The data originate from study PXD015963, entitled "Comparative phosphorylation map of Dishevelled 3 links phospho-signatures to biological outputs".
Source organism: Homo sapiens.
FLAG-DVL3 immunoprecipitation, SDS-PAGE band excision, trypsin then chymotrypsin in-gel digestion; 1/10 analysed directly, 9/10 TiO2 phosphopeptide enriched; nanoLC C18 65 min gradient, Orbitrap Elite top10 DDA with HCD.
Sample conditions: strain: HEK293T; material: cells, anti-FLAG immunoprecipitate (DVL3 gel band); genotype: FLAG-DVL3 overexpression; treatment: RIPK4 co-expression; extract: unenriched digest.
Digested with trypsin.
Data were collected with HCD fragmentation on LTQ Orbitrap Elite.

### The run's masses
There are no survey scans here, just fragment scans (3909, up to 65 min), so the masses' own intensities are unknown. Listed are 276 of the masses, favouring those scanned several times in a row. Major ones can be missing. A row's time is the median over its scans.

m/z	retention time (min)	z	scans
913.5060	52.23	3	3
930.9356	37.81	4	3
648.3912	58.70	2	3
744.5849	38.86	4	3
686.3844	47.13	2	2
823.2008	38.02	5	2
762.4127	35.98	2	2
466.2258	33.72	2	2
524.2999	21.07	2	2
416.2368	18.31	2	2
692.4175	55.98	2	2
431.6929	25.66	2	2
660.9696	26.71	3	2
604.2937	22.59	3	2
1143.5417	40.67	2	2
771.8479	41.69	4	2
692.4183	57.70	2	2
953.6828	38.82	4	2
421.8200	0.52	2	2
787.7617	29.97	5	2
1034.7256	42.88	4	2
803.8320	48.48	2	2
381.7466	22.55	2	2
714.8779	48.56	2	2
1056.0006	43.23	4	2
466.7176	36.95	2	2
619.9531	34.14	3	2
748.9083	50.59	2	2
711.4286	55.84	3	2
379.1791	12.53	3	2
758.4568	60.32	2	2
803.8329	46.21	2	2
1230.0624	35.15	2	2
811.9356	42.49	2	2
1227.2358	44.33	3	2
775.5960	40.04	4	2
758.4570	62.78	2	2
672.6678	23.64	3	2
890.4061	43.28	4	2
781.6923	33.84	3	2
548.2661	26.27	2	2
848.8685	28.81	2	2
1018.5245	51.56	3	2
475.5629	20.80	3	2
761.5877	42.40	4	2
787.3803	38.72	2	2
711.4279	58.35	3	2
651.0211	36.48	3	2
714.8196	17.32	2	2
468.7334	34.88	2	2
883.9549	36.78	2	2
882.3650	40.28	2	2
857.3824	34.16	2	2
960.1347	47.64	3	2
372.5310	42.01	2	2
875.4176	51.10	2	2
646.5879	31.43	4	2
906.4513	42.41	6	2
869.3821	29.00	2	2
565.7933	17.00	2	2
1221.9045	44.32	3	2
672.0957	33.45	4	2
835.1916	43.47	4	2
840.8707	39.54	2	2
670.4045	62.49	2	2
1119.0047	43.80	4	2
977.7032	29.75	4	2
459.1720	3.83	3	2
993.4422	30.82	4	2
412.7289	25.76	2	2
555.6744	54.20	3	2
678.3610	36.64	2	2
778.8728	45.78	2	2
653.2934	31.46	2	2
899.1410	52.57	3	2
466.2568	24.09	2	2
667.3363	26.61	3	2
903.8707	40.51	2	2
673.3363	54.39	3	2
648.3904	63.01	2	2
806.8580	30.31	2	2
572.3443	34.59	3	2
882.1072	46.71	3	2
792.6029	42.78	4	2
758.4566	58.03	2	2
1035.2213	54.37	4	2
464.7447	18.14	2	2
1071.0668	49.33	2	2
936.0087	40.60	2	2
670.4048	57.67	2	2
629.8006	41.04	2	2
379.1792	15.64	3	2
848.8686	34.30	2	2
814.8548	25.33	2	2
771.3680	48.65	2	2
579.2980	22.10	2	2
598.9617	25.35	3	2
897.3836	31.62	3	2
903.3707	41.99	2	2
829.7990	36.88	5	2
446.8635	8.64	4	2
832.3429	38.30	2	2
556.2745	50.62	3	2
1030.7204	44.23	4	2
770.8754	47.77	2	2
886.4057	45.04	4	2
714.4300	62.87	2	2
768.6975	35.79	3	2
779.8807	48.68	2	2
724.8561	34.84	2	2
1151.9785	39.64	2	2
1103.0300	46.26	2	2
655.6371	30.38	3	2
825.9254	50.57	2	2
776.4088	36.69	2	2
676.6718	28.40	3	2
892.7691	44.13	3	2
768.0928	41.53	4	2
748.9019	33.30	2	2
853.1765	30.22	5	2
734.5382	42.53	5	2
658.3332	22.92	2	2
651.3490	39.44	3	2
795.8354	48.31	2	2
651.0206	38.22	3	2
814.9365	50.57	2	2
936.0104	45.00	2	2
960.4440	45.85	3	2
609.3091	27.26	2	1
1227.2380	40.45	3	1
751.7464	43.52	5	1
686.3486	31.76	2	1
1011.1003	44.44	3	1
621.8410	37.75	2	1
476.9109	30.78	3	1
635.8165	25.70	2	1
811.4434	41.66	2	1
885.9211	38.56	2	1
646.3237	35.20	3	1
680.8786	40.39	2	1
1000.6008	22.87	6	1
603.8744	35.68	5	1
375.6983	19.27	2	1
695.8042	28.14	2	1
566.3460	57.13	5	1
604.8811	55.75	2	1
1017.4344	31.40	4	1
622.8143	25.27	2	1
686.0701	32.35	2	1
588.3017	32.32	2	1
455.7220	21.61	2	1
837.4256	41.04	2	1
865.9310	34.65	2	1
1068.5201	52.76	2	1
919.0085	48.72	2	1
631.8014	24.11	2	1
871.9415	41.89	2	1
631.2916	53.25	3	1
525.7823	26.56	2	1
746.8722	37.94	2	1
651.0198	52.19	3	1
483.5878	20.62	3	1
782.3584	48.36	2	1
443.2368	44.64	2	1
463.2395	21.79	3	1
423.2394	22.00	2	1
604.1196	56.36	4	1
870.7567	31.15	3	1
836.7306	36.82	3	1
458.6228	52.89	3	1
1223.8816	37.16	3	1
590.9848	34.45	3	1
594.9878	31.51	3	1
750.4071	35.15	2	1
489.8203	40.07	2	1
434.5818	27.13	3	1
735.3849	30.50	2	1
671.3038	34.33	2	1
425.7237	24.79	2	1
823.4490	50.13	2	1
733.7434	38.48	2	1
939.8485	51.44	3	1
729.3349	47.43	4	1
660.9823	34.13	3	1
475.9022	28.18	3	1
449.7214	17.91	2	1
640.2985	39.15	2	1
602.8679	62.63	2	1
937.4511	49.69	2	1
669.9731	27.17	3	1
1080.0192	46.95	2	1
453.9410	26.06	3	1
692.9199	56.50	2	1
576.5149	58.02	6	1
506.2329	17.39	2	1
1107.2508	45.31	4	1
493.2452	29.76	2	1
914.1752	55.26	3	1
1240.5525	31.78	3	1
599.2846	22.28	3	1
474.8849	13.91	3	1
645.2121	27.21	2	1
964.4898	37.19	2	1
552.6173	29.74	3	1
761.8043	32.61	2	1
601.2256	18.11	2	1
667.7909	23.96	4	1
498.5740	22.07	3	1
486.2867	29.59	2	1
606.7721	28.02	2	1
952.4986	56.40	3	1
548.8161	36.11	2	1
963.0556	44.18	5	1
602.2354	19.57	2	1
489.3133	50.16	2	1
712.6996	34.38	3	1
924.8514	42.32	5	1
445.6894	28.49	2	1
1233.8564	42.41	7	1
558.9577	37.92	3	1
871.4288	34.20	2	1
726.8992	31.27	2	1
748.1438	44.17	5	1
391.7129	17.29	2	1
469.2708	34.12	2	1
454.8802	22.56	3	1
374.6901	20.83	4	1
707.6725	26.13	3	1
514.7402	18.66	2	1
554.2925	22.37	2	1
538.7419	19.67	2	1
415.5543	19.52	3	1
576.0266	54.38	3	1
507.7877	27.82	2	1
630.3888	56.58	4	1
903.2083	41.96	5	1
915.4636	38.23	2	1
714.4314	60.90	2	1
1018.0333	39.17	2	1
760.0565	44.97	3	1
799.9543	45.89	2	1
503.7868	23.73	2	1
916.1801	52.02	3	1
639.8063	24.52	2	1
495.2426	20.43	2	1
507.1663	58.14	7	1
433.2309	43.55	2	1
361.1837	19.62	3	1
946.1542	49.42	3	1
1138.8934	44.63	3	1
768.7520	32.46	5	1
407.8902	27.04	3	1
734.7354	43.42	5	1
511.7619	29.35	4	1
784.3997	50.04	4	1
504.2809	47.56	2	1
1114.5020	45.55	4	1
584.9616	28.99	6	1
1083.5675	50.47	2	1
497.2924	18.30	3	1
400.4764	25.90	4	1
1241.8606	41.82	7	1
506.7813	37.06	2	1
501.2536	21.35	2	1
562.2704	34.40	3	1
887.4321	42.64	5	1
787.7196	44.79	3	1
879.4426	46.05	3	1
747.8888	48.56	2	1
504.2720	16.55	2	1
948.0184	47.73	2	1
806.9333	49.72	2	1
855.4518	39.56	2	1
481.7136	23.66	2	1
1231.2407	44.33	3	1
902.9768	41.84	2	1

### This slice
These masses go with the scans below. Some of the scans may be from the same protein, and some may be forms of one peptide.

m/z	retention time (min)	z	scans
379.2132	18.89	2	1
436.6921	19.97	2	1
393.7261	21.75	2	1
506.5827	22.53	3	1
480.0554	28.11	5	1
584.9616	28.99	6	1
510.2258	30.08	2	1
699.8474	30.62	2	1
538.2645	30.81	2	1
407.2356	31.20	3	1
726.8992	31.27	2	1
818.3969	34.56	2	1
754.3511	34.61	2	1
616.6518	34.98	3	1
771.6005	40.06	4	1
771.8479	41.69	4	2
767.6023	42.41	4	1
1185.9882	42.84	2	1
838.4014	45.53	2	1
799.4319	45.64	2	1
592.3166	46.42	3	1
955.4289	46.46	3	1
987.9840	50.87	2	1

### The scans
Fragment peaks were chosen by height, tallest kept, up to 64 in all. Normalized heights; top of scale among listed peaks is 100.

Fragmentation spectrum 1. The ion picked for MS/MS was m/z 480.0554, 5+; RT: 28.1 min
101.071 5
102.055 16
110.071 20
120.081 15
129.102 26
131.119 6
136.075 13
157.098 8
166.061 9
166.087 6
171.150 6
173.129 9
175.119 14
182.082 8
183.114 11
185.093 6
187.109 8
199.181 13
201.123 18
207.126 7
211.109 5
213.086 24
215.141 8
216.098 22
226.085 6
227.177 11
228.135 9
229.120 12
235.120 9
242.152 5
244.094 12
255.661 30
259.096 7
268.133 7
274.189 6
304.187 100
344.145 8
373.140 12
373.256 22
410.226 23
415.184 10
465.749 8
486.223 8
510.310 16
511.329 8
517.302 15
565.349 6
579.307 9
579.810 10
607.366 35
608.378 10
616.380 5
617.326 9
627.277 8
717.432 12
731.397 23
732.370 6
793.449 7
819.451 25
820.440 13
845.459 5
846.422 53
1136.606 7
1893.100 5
Peak assignments: 102.055: immonium E | 110.071: immonium H | 175.119: y1 | 211.109: b2-NH3 | 228.135: b2 | 255.661: y4 2+ | 274.189: y2 | 304.187: y5 2+ | 373.256: y3 | 410.226: y7 2+ | 415.184: int PSTE | 465.749: y8-H2O 2+ | 486.223: b4 | 510.310: y4 | 607.366: y5 | 617.326: y11 2+ | 819.451: y7
Putative peptide: INEEISVKHLPSTEPDPHVVR, 90%
Protein: Heterogeneous nuclear ribonucleoprotein U-like protein 1 (HNRNPUL1, Q9BUJ2)

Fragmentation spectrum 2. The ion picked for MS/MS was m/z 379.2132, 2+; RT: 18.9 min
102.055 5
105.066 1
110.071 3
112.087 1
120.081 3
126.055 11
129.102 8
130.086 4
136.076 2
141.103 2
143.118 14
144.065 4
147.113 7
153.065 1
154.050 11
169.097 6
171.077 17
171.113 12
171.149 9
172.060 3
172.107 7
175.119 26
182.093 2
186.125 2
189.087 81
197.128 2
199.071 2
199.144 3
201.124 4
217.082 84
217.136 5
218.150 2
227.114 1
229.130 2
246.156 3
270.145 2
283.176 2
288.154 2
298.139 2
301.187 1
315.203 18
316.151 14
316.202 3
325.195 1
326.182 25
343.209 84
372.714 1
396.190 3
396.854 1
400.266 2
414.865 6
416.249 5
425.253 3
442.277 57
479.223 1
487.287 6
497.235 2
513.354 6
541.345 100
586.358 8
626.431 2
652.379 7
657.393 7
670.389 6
Peak assignments: 102.055: immonium E | 112.087: immonium R-NH3 | 141.103: int PA-CO | 169.097: int PA | 171.149: int VV-CO | 175.119: y1 | 189.087: a2 | 197.128: int VP | 199.071: b2-H2O | 199.144: int VV | 217.082: b2 | 229.130: y2-NH3 | 246.156: y2 | 288.154: a3 | 298.139: b3-H2O | 316.151: b3 | 326.182: y3-NH3 | 343.209: y3 | 425.253: y4-NH3 | 442.277: y4 | 541.345: y5 | 652.379: y6-H2O | 670.389: y6
Putative peptide: SEVVPAR, 99%
Protein: Receptor-interacting serine/threonine-protein kinase 4 (RIPK4, P57078)

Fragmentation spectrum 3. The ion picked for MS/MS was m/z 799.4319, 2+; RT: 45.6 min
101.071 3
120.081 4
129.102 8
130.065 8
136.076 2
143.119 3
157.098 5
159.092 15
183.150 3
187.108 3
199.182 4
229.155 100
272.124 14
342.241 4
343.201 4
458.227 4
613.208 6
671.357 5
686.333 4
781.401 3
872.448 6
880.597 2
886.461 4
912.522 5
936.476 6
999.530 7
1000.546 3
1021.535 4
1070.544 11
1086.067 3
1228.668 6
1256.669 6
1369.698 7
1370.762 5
Peak assignments: 101.071: immonium Q | 129.102: a2 | 157.098: b2 | 159.092: immonium W | 187.108: int VS | 229.155: y2 | 272.124: b3 | 342.241: y3 | 458.227: b5 | 999.530: b10 | 1070.544: b11 | 1369.698: b13
Putative peptide: GVDVSLQGKDAWLPL, 99%
Protein: Receptor-interacting serine/threonine-protein kinase 4 (RIPK4, P57078)

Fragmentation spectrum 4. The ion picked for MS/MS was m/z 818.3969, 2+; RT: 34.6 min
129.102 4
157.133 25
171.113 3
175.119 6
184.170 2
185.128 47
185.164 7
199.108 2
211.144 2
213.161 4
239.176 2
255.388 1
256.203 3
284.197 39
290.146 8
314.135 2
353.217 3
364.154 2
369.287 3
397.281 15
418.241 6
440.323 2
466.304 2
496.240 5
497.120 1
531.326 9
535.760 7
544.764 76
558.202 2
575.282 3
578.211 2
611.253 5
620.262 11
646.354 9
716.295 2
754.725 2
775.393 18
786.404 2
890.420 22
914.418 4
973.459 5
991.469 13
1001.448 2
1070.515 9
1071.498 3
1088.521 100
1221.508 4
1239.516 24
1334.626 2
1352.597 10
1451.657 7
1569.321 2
Peak assignments: 157.133: a2 | 171.113: int PT-CO | 175.119: y1 | 185.128: b2 | 185.164: int IV-CO | 199.108: int PT | 213.161: int IV | 256.203: a3 | 284.197: b3 | 290.146: y2 | 314.135: int PTD | 364.154: int VIC[+47.9847] | 369.287: a4 | 397.281: b4 | 418.241: y3 | 496.240: y8 2+ | 531.326: y4 | 535.760: y9-H2O 2+ | 544.764: y9 2+ | 558.202: int PTDED | 611.253: y10-H2O 2+ | 620.262: y10 2+ | 646.354: y5 | 775.393: y6 | 890.420: y7 | 973.459: y8-H2O | 991.469: y8 | 1070.515: y9-H2O | 1071.498: y9-NH3 | 1088.521: y9 | 1221.508: y10-H2O | 1239.516: y10 | 1352.597: y11 | 1451.657: y12
Putative peptide: AIVIC[+47.9847]PTDEDLKDR, 40%; none of these, 60%
Protein: Heterogeneous nuclear ribonucleoprotein U-like protein 1 (HNRNPUL1, Q9BUJ2), if the peptide is right

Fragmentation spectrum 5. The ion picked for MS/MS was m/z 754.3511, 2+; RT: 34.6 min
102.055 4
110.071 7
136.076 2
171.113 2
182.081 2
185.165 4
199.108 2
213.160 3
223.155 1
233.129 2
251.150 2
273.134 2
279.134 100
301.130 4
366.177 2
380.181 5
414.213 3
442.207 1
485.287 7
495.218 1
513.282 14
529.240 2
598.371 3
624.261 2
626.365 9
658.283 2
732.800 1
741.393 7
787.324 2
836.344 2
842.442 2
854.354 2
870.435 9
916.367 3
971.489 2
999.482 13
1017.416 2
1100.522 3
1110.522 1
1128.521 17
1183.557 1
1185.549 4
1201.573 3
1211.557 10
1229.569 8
Peak assignments: 102.055: immonium E | 110.071: immonium H | 136.076: immonium Y | 171.113: int TP-CO | 182.081: y1 | 185.165: a2 | 199.108: int TP | 213.160: b2 | 223.155: int HL-CO | 251.150: int HL | 273.134: int YH-CO | 279.134: y2 | 301.130: int YH | 366.177: int HLD | 380.181: y3 | 414.213: int IYH | 485.287: a4 | 495.218: int HLDE | 513.282: b4 | 529.240: int YHLD | 598.371: a5 | 626.365: b5 | 741.393: b6 | 842.442: a7 | 870.435: b7 | 971.489: a8 | 999.482: b8 | 1100.522: a9 | 1128.521: b9 | 1201.573: a10 | 1211.557: b10-H2O | 1229.569: b10
Putative peptide: VIYHLDEEETPY, 99%
Protein: Segment polarity protein dishevelled homolog DVL-2 (DVL2, O14641)

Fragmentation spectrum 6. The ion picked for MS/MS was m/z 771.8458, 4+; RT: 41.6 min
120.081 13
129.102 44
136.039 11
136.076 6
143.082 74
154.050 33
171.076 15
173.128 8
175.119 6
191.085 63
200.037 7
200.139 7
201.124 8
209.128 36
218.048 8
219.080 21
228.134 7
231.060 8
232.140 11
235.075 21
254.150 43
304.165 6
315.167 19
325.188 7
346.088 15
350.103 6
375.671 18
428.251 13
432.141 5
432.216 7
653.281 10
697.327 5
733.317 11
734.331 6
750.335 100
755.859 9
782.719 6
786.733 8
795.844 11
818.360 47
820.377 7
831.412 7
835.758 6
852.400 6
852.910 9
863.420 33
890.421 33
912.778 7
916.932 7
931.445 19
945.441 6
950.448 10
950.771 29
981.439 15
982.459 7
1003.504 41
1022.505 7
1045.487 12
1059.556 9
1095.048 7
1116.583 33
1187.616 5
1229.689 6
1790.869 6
Peak assignments: 120.081: immonium F | 171.076: b2-CH4SO | 175.119: y1 | 232.140: y2 | 235.075: b2 | 350.103: b3 | 697.327: y17 3+ | 795.844: y13 2+ | 818.360: y6 | 831.412: y21 3+ | 852.400: y14 2+ | 931.445: y7 | 950.771: y24 3+ | 981.439: y16 2+ | 1045.487: y17 2+
Putative peptide: SM[+15.9949]DQDFGVVKEEISDDN[+0.9840]ARLPC[+125.0477]FNGR, 75%; none of these, 25%
Protein: Segment polarity protein dishevelled homolog DVL-2 (DVL2, O14641), if the peptide is right

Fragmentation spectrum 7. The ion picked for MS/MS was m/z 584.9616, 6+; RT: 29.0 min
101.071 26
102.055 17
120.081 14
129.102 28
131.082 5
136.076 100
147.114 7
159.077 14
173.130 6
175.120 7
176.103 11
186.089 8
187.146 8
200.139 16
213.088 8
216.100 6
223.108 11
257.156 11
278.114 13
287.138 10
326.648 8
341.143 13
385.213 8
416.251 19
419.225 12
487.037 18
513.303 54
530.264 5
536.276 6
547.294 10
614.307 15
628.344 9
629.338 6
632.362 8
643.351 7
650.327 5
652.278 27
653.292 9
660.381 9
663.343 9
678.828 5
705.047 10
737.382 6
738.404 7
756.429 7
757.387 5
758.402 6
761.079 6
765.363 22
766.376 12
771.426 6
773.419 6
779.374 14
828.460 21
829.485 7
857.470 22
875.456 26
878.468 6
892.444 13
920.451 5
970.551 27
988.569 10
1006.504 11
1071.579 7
Peak assignments: 101.071: immonium Q | 102.055: immonium E | 129.102: y1-H2O | 131.082: a2 | 136.076: immonium Y | 147.114: y1 | 159.077: b2 | 200.139: y2-H2O | 257.156: y5 2+ | 287.138: b3 | 416.251: y4 | 513.303: y5 | 757.387: y7 | 920.451: y8
Putative peptide: TGQPM(ox)IHIYLDKETGKPKGDATVSYEDPPTAK selected as M+1, 55%; none of these, 45%
Protein: RNA-binding protein EWS (EWSR1, Q01844), if the peptide is right

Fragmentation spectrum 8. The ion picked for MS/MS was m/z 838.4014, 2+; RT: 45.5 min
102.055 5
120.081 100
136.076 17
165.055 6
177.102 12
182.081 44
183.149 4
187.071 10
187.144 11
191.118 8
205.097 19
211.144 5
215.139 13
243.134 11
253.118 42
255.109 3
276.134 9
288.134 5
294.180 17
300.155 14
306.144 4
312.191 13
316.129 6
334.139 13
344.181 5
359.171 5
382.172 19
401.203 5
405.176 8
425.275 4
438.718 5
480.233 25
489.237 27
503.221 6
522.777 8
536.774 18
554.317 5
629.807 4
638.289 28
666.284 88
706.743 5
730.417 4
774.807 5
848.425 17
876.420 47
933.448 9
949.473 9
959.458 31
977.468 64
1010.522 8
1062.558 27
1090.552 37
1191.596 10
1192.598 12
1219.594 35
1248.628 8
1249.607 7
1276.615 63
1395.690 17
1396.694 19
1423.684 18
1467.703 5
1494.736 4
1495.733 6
Peak assignments: 102.055: immonium E | 120.081: immonium F | 136.076: immonium Y | 177.102: int GF-CO | 182.081: y1 | 183.149: int PL-CO | 187.071: int EG | 187.144: int LT-CO | 205.097: int GF | 211.144: int PL | 215.139: int LT | 243.134: int IE | 253.118: y2 | 255.109: b2-NH3 | 276.134: int GFA | 294.180: int PLT-H2O | 300.155: int IEG | 312.191: int PLT | 316.129: int EGF-H2O | 334.139: int EGF | 344.181: int TIE | 359.171: b3 | 382.172: b7 2+ | 401.203: int TIEG | 405.176: int SGYP | 425.275: int PLTI | 438.718: b8 2+ | 480.233: b9-H2O 2+ | 489.237: b9 2+ | 503.221: b5 | 536.774: b10-H2O 2+ | 554.317: int PLTIE | 629.807: b12-H2O 2+ | 638.289: a6 | 666.284: b6 | 848.425: a8 | 876.420: b8 | 949.473: a9 | 959.458: b9-H2O | 977.468: b9 | 1010.522: y9 | 1062.558: a10 | 1090.552: b10 | 1191.596: a11 | 1192.598: a11 isotope | 1219.594: b11 | 1248.628: a12 | 1276.615: b12 | 1395.690: a13 | 1396.694: a13 isotope | 1423.684: b13
Putative peptide: DRSSGYPLTIEGFAY, 99%
Protein: Heterogeneous nuclear ribonucleoprotein U-like protein 1 (HNRNPUL1, Q9BUJ2)

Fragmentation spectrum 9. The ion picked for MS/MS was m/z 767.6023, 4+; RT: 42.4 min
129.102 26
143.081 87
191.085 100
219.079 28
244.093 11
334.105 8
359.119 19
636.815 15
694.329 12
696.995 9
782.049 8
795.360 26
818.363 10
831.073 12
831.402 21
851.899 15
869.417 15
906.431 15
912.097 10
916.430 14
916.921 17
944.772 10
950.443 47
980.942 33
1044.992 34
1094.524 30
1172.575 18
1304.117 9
Peak assignments: 191.085: a2 | 219.079: b2 | 244.093: int DQ | 334.105: b3 | 359.119: int DQD | 636.815: y10 2+ | 694.329: y11 2+ | 696.995: y17 3+ | 782.049: y20 3+ | 795.360: y13 2+ | 818.363: y6 | 831.073: y21 3+ | 831.402: y21 3+ isotope | 851.899: y14 2+ | 869.417: y22 3+ | 912.097: y23 3+ | 916.430: y15 2+ | 950.443: y24 3+ | 980.942: y16 2+ | 1044.992: y17 2+ | 1094.524: y18 2+ | 1172.575: y20 2+
Putative peptide: SMDQDFGVVKEEISDDNARLPC[+125.0477]FNGR, 90%
Protein: Segment polarity protein dishevelled homolog DVL-2 (DVL2, O14641)

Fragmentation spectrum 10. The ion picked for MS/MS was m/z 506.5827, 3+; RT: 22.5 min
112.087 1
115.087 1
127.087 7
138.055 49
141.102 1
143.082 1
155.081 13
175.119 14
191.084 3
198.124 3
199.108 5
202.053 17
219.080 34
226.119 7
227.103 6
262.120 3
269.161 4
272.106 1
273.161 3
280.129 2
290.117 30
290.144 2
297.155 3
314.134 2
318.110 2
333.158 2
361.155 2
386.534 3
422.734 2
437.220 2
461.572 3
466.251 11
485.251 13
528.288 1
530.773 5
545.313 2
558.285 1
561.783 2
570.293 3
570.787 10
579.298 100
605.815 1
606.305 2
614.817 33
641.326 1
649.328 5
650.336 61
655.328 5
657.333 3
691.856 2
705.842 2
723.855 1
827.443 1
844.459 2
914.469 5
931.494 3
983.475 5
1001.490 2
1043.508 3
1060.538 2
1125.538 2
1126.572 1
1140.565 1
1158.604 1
Peak assignments: 112.087: immonium R-NH3 | 115.087: int AA-CO | 143.082: int AA | 155.081: b2-CH4SO | 175.119: y1 | 191.084: a2 | 199.108: int PE-CO | 219.080: b2 | 226.119: b3-CH4SO | 227.103: int PE | 262.120: a3 | 272.106: b3-H2O | 273.161: y4 2+ | 290.117: b3 | 290.144: y2 | 297.155: b4-CH4SO | 314.134: int PES | 333.158: a4 | 361.155: b4 | 422.734: y7 2+ | 466.251: y8 2+ | 485.251: precursor-CH4SO 3+ | 528.288: y4-NH3 | 530.773: y9 2+ | 545.313: y4 | 570.293: y10-H2O 2+ | 570.787: y10-NH3 2+ | 579.298: y10 2+ | 605.815: y11-H2O 2+ | 606.305: y11-NH3 2+ | 614.817: y11 2+ | 641.326: y12-H2O 2+ | 650.336: y12 2+ | 657.333: y5-NH3 | 691.856: y13-CH4SO 2+ | 723.855: y13 2+ | 827.443: y7-NH3 | 844.459: y7 | 914.469: y8-NH3 | 931.494: y8 | 1043.508: y9-NH3 | 1060.538: y9 | 1140.565: y10-NH3
Putative peptide: AM(ox)AAPESGLEVRDR, 99%
Protein: Segment polarity protein dishevelled homolog DVL-2 (DVL2, O14641)

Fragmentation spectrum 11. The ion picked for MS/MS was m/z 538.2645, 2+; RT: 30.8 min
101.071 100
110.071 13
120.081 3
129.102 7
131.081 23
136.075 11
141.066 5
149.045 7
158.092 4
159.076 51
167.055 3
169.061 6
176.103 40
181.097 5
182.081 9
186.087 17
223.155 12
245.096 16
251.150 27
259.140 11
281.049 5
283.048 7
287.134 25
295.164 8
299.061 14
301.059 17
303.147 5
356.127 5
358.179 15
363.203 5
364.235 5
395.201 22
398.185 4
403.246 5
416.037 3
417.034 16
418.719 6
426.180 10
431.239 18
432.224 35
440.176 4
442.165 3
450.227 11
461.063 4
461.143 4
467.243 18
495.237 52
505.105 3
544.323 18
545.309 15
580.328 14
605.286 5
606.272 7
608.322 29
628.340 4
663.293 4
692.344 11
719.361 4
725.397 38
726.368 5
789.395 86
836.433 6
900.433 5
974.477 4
Peak assignments: 101.071: immonium Q | 110.071: immonium H | 131.081: a2 | 136.075: immonium Y | 141.066: b2-H2O | 159.076: b2 | 182.081: y1 | 259.140: a3 | 287.134: b3 | 295.164: y2 | 358.179: int PM(ox)I | 363.203: y6-CH4SO 2+ | 364.235: int IHI | 395.201: y6 2+ | 398.185: int M(ox)IH | 432.224: y3 | 495.237: int PM(ox)IH | 545.309: y4 | 608.322: int PM(ox)IHI | 692.344: y5 | 725.397: y6-CH4SO | 789.395: y6 | 900.433: y7-NH3 | 974.477: y8
Putative peptide: TGQPM(ox)IHIY, 99%
Protein: RNA-binding protein EWS (EWSR1, Q01844)

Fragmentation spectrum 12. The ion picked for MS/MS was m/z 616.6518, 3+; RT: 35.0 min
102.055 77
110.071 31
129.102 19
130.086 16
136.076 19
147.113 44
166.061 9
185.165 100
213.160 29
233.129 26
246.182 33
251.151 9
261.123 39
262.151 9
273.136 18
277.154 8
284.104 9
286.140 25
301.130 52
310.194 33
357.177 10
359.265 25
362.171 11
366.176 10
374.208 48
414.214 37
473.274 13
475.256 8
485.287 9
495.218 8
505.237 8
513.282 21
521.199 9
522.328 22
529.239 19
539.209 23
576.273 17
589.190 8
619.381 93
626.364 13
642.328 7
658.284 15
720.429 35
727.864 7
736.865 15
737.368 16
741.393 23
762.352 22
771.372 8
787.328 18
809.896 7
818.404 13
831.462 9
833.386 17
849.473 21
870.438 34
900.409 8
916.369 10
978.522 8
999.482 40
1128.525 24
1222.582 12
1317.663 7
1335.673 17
Compared with scan 5, the neutral mass is about 340.25 Da heavier. The peaks in common include that scan's b2, b4, b5, b6, b7, b8 and b9. Shifted by that mass: that scan's y1 to 522.328 (y4 here), y2 to 619.381 (y5 here), y3 to 720.429 (y6 here).
Peak assignments: 102.055: immonium E | 110.071: immonium H | 129.102: y1-H2O | 130.086: y1-NH3 | 136.076: immonium Y | 147.113: y1 | 185.165: a2 | 213.160: b2 | 233.129: int PY-CO | 246.182: y2 | 251.151: int HL | 261.123: int PY | 273.136: int YH-CO | 277.154: int IY | 301.130: int YH | 310.194: y5 2+ | 359.265: y3 | 362.171: int TPY | 366.176: int HLD | 374.208: int PYL | 414.214: int IYH | 473.274: int PYLV | 475.256: int TPYL | 485.287: a4 | 495.218: int HLDE | 513.282: b4 | 522.328: y4 | 529.239: int YHLD | 619.381: y5 | 626.364: b5 | 720.429: y6 | 727.864: y12-H2O 2+ | 736.865: y12 2+ | 737.368: y12 2+ isotope | 741.393: b6 | 818.404: y13 2+ | 831.462: y7-H2O | 849.473: y7 | 870.438: b7 | 978.522: y8 | 999.482: b8 | 1128.525: b9 | 1222.582: y10 | 1317.663: y11-H2O | 1335.673: y11
Putative peptide: VIYHLDEEETPYLVK, 99%
Protein: Segment polarity protein dishevelled homolog DVL-2 (DVL2, O14641)

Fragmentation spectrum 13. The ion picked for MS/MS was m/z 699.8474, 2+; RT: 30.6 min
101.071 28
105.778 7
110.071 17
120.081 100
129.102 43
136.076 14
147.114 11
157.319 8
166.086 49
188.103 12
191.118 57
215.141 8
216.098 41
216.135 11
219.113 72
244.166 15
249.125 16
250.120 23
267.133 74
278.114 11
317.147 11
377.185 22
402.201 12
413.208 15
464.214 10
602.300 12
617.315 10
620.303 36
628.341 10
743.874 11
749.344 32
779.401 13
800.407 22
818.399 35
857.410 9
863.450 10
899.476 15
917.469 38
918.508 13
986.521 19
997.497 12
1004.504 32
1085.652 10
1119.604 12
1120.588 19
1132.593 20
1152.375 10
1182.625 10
Peak assignments: 101.071: immonium Q | 120.081: immonium F | 166.086: y1 | 188.103: int SQ-CO | 191.118: a2 | 216.098: int SQ | 216.135: int SK | 219.113: b2 | 249.125: y2-H2O | 267.133: y2 | 317.147: int SQT | 377.185: b4 | 402.201: int ASKD | 464.214: y4-H2O | 602.300: b6-H2O | 617.315: b12 2+ | 620.303: b6 | 779.401: y7 | 818.399: b8 | 917.469: b9 | 1004.504: b10
Putative peptide: FAASKDPTVSQTF, 99%
Protein: General transcription factor 3C polypeptide 4 (GTF3C4, Q9UKN8)

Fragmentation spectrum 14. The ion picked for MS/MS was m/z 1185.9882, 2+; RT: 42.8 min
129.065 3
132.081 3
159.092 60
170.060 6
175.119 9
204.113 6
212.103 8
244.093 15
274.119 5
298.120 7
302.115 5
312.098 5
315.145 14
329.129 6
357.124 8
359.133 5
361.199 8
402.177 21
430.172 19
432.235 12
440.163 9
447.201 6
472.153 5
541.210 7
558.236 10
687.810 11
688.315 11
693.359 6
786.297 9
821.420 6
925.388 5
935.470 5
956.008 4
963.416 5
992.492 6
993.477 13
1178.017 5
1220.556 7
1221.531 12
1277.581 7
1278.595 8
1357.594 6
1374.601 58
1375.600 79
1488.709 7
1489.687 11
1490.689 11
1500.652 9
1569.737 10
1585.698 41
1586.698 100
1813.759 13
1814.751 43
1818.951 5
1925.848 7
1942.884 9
Peak assignments: 129.065: b2 | 159.092: immonium W | 175.119: y1 | 244.093: b3 | 359.133: int GDW | 361.199: y2 | 402.177: a4 | 430.172: b4 | 432.235: y3 | 440.163: int C[+125.0477]PN | 541.210: b5-NH3 | 558.236: b5 | 687.810: y11 2+ | 688.315: y11 2+ isotope | 693.359: y5 | 786.297: b6 | 821.420: y6 | 1357.594: y11-NH3 | 1374.601: y11 | 1375.600: y11 isotope | 1585.698: y13 | 1813.759: y14
Putative peptide: AGDWQC[+125.0477]PNPGC[+125.0477]GNQNFAWR, 90%
Protein: RNA-binding protein EWS (EWSR1, Q01844)

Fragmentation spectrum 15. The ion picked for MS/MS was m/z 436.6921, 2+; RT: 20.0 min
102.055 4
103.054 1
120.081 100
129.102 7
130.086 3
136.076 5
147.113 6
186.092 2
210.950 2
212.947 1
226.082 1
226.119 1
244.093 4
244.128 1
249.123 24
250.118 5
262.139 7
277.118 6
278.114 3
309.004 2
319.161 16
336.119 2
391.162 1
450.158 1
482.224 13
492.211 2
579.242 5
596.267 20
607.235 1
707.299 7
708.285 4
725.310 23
Peak assignments: 102.055: immonium E | 120.081: immonium F | 129.102: y1-H2O | 130.086: y1-NH3 | 136.076: immonium Y | 147.113: y1 | 226.082: int EN-H2O | 244.093: int EN | 244.128: y2-H2O | 249.123: a2 | 250.118: int NY-CO | 262.139: y2 | 277.118: b2 | 278.114: int NY | 319.161: y3 | 336.119: int YGD | 391.162: b3 | 482.224: y4 | 579.242: y5-NH3 | 596.267: y5 | 707.299: y6-H2O | 708.285: y6-NH3 | 725.310: y6
Putative peptide: FENYGDK, 99%
Protein: Heterogeneous nuclear ribonucleoprotein U-like protein 1 (HNRNPUL1, Q9BUJ2)

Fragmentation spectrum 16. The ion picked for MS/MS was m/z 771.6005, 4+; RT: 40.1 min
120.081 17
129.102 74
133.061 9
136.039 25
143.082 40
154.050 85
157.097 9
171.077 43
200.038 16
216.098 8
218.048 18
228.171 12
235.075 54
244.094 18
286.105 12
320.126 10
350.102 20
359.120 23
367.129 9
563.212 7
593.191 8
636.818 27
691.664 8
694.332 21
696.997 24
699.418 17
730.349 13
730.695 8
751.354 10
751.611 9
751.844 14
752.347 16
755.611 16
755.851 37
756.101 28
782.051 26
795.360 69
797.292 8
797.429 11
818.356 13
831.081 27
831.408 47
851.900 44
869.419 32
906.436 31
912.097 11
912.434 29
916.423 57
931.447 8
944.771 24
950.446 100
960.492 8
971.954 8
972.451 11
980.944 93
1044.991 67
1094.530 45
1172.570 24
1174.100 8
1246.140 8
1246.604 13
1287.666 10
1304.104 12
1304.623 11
Against scan 9, this peptide measures about 15.99 Da heavier. The peaks in common include that scan's y17 3+, y18 2+, y20 2+, y20 3+, y21 3+, y22 3+, y23 3+ and y24 3+. Shifted by that mass: scan 9's b2 to 235.075, b3 to 350.102.
Peak assignments: 120.081: immonium F | 129.102: int GV-CO | 157.097: int GV | 171.077: b2-CH4SO | 216.098: int DQ-CO | 228.171: int VK | 235.075: b2 | 244.094: int DQ | 286.105: b3-CH4SO | 320.126: int DFG | 350.102: b3 | 359.120: int DQD | 593.191: b5 | 636.818: y10 2+ | 694.332: y11 2+ | 696.997: y17 3+ | 751.844: y12 2+ | 752.347: y12 2+ isotope | 782.051: y20 3+ | 795.360: y13 2+ | 818.356: y6 | 831.081: y21 3+ | 831.408: y21 3+ isotope | 851.900: y14 2+ | 869.419: y22 3+ | 912.097: y23 3+ | 912.434: y23 3+ isotope | 916.423: y15 2+ | 931.447: y7 | 950.446: y24 3+ | 980.944: y16 2+ | 1044.991: y17 2+ | 1094.530: y18 2+ | 1172.570: y20 2+
Putative peptide: SM[+15.9949]DQDFGVVKEEISDDNARLPC[+125.0477]FNGR, 90%
Protein: Segment polarity protein dishevelled homolog DVL-2 (DVL2, O14641)

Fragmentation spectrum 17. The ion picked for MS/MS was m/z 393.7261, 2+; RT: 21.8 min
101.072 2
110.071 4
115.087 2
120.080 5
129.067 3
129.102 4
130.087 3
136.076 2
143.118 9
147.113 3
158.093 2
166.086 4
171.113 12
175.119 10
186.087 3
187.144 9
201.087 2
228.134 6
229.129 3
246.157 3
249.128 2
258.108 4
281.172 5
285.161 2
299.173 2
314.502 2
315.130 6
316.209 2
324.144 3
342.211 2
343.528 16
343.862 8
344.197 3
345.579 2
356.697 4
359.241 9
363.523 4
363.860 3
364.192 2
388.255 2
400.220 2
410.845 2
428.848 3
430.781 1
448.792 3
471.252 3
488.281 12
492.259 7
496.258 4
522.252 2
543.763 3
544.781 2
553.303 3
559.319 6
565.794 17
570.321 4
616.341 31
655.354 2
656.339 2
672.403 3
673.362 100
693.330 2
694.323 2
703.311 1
Peak assignments: 101.072: int GA-CO | 129.067: int GA | 143.118: a2 | 158.093: y1-NH3 | 171.113: b2 | 175.119: y1 | 186.087: int GAG | 201.087: int EA | 258.108: int AGE | 299.173: b4 | 315.130: int GAGE | 342.211: y3-NH3 | 359.241: y3 | 471.252: y4-NH3 | 488.281: y4 | 616.341: y6 | 655.354: y7-H2O | 656.339: y7-NH3 | 673.362: y7
Putative peptide: LGAGEALR, 75%; LGGAEALR, 20%
Protein: Spermatid perinuclear RNA-binding protein (STRBP, Q96SI9), if the peptide is right

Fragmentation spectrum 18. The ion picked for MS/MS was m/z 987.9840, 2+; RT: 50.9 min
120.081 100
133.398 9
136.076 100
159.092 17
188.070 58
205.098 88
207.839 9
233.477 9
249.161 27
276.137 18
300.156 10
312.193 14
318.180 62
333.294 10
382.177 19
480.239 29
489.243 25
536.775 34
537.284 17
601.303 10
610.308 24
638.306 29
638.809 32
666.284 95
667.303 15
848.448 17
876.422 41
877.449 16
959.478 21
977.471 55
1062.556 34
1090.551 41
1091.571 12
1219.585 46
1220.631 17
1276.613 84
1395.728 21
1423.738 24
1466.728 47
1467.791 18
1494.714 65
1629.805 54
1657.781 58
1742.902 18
Relative to scan 8, the neutral mass is about 299.17 Da heavier. Recurring here: scan 8's b6, b8, b9, b9 2+, b10, b11 and b12.
Peak assignments: 120.081: immonium F | 136.076: immonium Y | 159.092: immonium W | 205.098: y1 | 300.156: int IEG | 312.193: int PLT | 318.180: y2 | 382.177: int FAY | 480.239: b9-H2O 2+ | 489.243: b9 2+ | 536.775: b10-H2O 2+ | 601.303: b11-H2O 2+ | 610.308: b11 2+ | 638.809: b12 2+ | 666.284: b6 | 876.422: b8 | 977.471: b9 | 1062.556: a10 | 1090.551: b10 | 1219.585: b11 | 1276.613: b12 | 1466.728: a14 | 1494.714: b14 | 1657.781: b15
Putative peptide: DRSSGYPLTIEGFAYLW, 99%
Protein: Heterogeneous nuclear ribonucleoprotein U-like protein 1 (HNRNPUL1, Q9BUJ2)

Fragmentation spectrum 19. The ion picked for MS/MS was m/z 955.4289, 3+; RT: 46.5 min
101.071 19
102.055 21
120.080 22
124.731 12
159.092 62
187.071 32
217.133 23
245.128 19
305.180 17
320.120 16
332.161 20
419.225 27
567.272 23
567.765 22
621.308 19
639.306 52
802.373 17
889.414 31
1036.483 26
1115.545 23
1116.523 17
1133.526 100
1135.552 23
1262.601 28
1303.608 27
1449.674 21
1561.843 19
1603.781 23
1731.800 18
Peak assignments: 101.071: immonium Q | 102.055: immonium E | 120.080: immonium F | 159.092: immonium W | 187.071: int GE | 217.133: int PF-CO | 245.128: int PF | 305.180: y3 | 332.161: int PFS | 419.225: y5 | 567.272: y11 2+ | 621.308: y7-H2O | 639.306: y7 | 802.373: y8 | 889.414: y9 | 1036.483: y10 | 1133.526: y11
Putative peptide: IGWSLDSC[+125.0477]STQLGEEPFSYGYGGTGK, 90%
Protein: Heterogeneous nuclear ribonucleoprotein U-like protein 1 (HNRNPUL1, Q9BUJ2)

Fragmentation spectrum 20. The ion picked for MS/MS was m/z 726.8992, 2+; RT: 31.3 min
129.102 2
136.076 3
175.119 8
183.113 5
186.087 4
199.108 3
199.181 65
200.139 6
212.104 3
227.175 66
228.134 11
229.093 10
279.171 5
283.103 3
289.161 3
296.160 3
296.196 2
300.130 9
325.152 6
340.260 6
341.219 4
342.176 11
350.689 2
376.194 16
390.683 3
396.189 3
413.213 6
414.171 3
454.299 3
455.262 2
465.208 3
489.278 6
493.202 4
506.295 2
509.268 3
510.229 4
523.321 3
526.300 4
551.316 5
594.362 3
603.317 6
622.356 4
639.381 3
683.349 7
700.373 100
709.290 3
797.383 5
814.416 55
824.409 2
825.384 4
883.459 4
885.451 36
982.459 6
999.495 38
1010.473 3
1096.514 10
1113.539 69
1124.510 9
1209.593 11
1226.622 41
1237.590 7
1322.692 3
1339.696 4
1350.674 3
Peak assignments: 175.119: y1 | 186.087: int NA | 199.181: a2 | 200.139: int LN-CO | 212.104: int NP | 227.175: b2 | 228.134: int LN | 229.093: int NN | 289.161: y2 | 300.130: int NNA | 340.260: b3 | 341.219: int LLN | 342.176: y6-NH3 2+ | 350.689: y6 2+ | 376.194: y3 | 413.213: int LNNA | 414.171: int NNAN | 454.299: b4 | 455.262: int LLNN | 489.278: y4 | 551.316: b5-NH3 | 603.317: y5 | 622.356: b6-NH3 | 639.381: b6 | 683.349: y6-NH3 | 700.373: y6 | 797.383: y7-NH3 | 814.416: y7 | 885.451: y8 | 982.459: y9-NH3 | 999.495: y9 | 1096.514: y10-NH3 | 1113.539: y10 | 1209.593: y11-NH3 | 1226.622: y11 | 1339.696: y12
Putative peptide: LLLNNANPNLSNR, 99%
Protein: Receptor-interacting serine/threonine-protein kinase 4 (RIPK4, P57078)

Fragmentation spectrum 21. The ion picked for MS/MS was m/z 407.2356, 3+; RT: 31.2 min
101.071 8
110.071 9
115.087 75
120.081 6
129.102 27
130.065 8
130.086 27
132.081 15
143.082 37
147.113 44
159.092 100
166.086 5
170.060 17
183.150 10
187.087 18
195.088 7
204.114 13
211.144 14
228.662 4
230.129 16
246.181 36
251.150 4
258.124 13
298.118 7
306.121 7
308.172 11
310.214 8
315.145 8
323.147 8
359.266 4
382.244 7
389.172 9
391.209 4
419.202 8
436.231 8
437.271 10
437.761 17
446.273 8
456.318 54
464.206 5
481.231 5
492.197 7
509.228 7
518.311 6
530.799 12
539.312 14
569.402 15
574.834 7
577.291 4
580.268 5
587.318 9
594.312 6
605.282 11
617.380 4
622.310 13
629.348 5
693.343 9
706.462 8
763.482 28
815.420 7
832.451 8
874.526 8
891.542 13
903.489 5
Peak assignments: 101.071: immonium Q | 110.071: immonium H | 115.087: a2 | 129.102: y1-H2O | 130.086: y1-NH3 | 143.082: b2 | 147.113: y1 | 159.092: immonium W | 183.150: int LP-CO | 195.088: int GH | 211.144: int LP | 228.662: y4 2+ | 230.129: int AW-CO | 246.181: y2 | 251.150: int HL | 258.124: int AW | 308.172: int GHL | 310.214: int PIV | 315.145: int WQ | 323.147: int QGH | 359.266: y3 | 382.244: y7 2+ | 436.231: int QGHL | 437.761: y8-NH3 2+ | 446.273: y8 2+ | 456.318: y4 | 509.228: int WQGH | 530.799: y9-NH3 2+ | 539.312: y9 2+ | 569.402: y5 | 574.834: y10 2+ | 706.462: y6 | 763.482: y7 | 891.542: y8
Putative peptide: AAWQGHLPIVK, 99%
Protein: Receptor-interacting serine/threonine-protein kinase 4 (RIPK4, P57078)

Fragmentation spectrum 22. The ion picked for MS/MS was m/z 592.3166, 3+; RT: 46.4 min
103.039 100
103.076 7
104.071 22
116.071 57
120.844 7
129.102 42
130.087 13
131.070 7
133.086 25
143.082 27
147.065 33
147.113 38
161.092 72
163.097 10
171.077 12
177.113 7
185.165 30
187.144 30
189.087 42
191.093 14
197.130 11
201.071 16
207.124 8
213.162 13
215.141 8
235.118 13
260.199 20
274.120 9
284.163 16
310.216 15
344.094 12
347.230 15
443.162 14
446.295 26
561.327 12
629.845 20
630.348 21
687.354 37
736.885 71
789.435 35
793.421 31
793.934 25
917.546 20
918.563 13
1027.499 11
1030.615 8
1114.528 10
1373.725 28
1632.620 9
Peak assignments: 129.102: y1-H2O | 130.087: y1-NH3 | 147.113: y1 | 161.092: a2 | 171.077: b2-H2O | 185.165: int IV-CO | 189.087: b2 | 213.162: int IV | 215.141: y4-NH3 2+ | 260.199: y2 | 284.163: b3-H2O | 344.094: int DC[+125.0477] | 347.230: y3 | 443.162: int VDC[+125.0477] | 446.295: y4 | 561.327: y5 | 629.845: y10 2+ | 630.348: y10 2+ isotope | 687.354: y11 2+ | 736.885: y12 2+ | 789.435: y7 | 793.421: y13 2+ | 917.546: y8 | 1030.615: y9 | 1373.725: y11
Putative peptide: STIVDC[+125.0477]LKDLDVSIK selected as M+1, 90%
Protein: AP-1 complex subunit gamma-1 (AP1G1, O43747)

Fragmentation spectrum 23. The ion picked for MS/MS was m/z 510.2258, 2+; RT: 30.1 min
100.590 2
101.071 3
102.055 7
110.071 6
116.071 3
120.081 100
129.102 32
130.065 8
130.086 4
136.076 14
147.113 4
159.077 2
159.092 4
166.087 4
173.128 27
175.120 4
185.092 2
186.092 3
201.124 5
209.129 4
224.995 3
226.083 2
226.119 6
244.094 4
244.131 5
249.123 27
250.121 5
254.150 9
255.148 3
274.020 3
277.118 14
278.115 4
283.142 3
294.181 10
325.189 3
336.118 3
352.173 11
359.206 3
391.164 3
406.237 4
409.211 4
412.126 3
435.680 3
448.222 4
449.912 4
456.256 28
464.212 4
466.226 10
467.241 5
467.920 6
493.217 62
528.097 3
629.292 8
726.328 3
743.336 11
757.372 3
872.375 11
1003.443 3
Relative to scan 15, this peptide measures about 147.07 Da heavier. The peaks in common include scan 15's b2 and b3. Moved by the same mass: that scan's y1 to 294.181 (y2 here), y2 to 409.211 (y3 here), y3 to 466.226 (y4 here), y4 to 629.292 (y5 here), y5 to 743.336 (y6 here).
Peak assignments: 102.055: immonium E | 120.081: immonium F | 136.076: immonium Y | 166.087: y1 | 226.083: int EN-H2O | 244.094: int EN | 244.131: int DK | 249.123: a2 | 250.121: int NY-CO | 277.118: b2 | 278.115: int NY | 294.181: y2 | 336.118: int YGD | 391.164: b3 | 409.211: y3 | 448.222: y4-H2O | 464.212: int YGDK | 466.226: y4 | 629.292: y5 | 743.336: y6 | 872.375: y7
Putative peptide: FENYGDKF, 99%
Protein: Heterogeneous nuclear ribonucleoprotein U-like protein 1 (HNRNPUL1, Q9BUJ2)

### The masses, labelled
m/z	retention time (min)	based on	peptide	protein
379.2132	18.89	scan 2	SEVVPAR	RIPK4
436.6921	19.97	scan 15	FENYGDK	HNRNPUL1
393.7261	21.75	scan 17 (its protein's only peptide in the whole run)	LGAGEALR (uncertain)	STRBP, if the peptide is right (rests on one peptide)
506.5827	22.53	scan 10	AM(ox)AAPESGLEVRDR	DVL2
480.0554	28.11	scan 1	INEEISVKHLPSTEPDPHVVR	HNRNPUL1
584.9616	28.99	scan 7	TGQPM(ox)IHIYLDKETGKPKGDATVSYEDPPTAK selected as M+1 (uncertain)	EWSR1, if the peptide is right
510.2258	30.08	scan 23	FENYGDKF	HNRNPUL1
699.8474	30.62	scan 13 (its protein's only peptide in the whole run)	FAASKDPTVSQTF	GTF3C4 (rests on one peptide)
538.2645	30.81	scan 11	TGQPM(ox)IHIY	EWSR1
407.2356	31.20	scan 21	AAWQGHLPIVK	RIPK4
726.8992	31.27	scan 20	LLLNNANPNLSNR	RIPK4
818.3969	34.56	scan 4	AIVIC[+47.9847]PTDEDLKDR (only a guess)	HNRNPUL1, if the peptide is right
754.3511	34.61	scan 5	VIYHLDEEETPY	DVL2
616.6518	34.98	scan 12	VIYHLDEEETPYLVK	DVL2
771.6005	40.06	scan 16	SM[+15.9949]DQDFGVVKEEISDDNARLPC[+125.0477]FNGR	DVL2
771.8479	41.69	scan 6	SM[+15.9949]DQDFGVVKEEISDDN[+0.9840]ARLPC[+125.0477]FNGR (uncertain)	DVL2, if the peptide is right
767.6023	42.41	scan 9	SMDQDFGVVKEEISDDNARLPC[+125.0477]FNGR	DVL2
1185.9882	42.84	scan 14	AGDWQC[+125.0477]PNPGC[+125.0477]GNQNFAWR	EWSR1
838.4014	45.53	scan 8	DRSSGYPLTIEGFAY	HNRNPUL1
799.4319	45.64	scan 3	GVDVSLQGKDAWLPL	RIPK4
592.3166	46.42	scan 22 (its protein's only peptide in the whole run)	STIVDC[+125.0477]LKDLDVSIK selected as M+1	AP1G1 (rests on one peptide)
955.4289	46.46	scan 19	IGWSLDSC[+125.0477]STQLGEEPFSYGYGGTGK	HNRNPUL1
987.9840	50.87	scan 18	DRSSGYPLTIEGFAYLW	HNRNPUL1

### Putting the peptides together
- Scans 1, 8, 15, 18, 19 and 23: 6 peptides of Heterogeneous nuclear ribonucleoprotein U-like protein 1 (HNRNPUL1, Q9BUJ2). These scans cover residues 227-243, 263-309 and 316-323 of its 856 residues. Scan 4 may belong here too.
- Scans 2, 3, 20 and 21: 4 peptides of Receptor-interacting serine/threonine-protein kinase 4 (RIPK4, P57078). These scans cover residues 359-365, 505-517, 608-622 and 625-635 of its 832 residues.
- Scans 5, 9, 10, 12 and 16: 4 peptides of Segment polarity protein dishevelled homolog DVL-2 (DVL2, O14641). These scans cover residues 16-30, 59-84 and 429-442 of its 736 residues. Scan 6 may belong here too.
- Scans 11 and 14: 2 peptides of RNA-binding protein EWS (EWSR1, Q01844). These scans cover residues 393-401 and 519-537 of its 656 residues. Scan 7 may belong here too.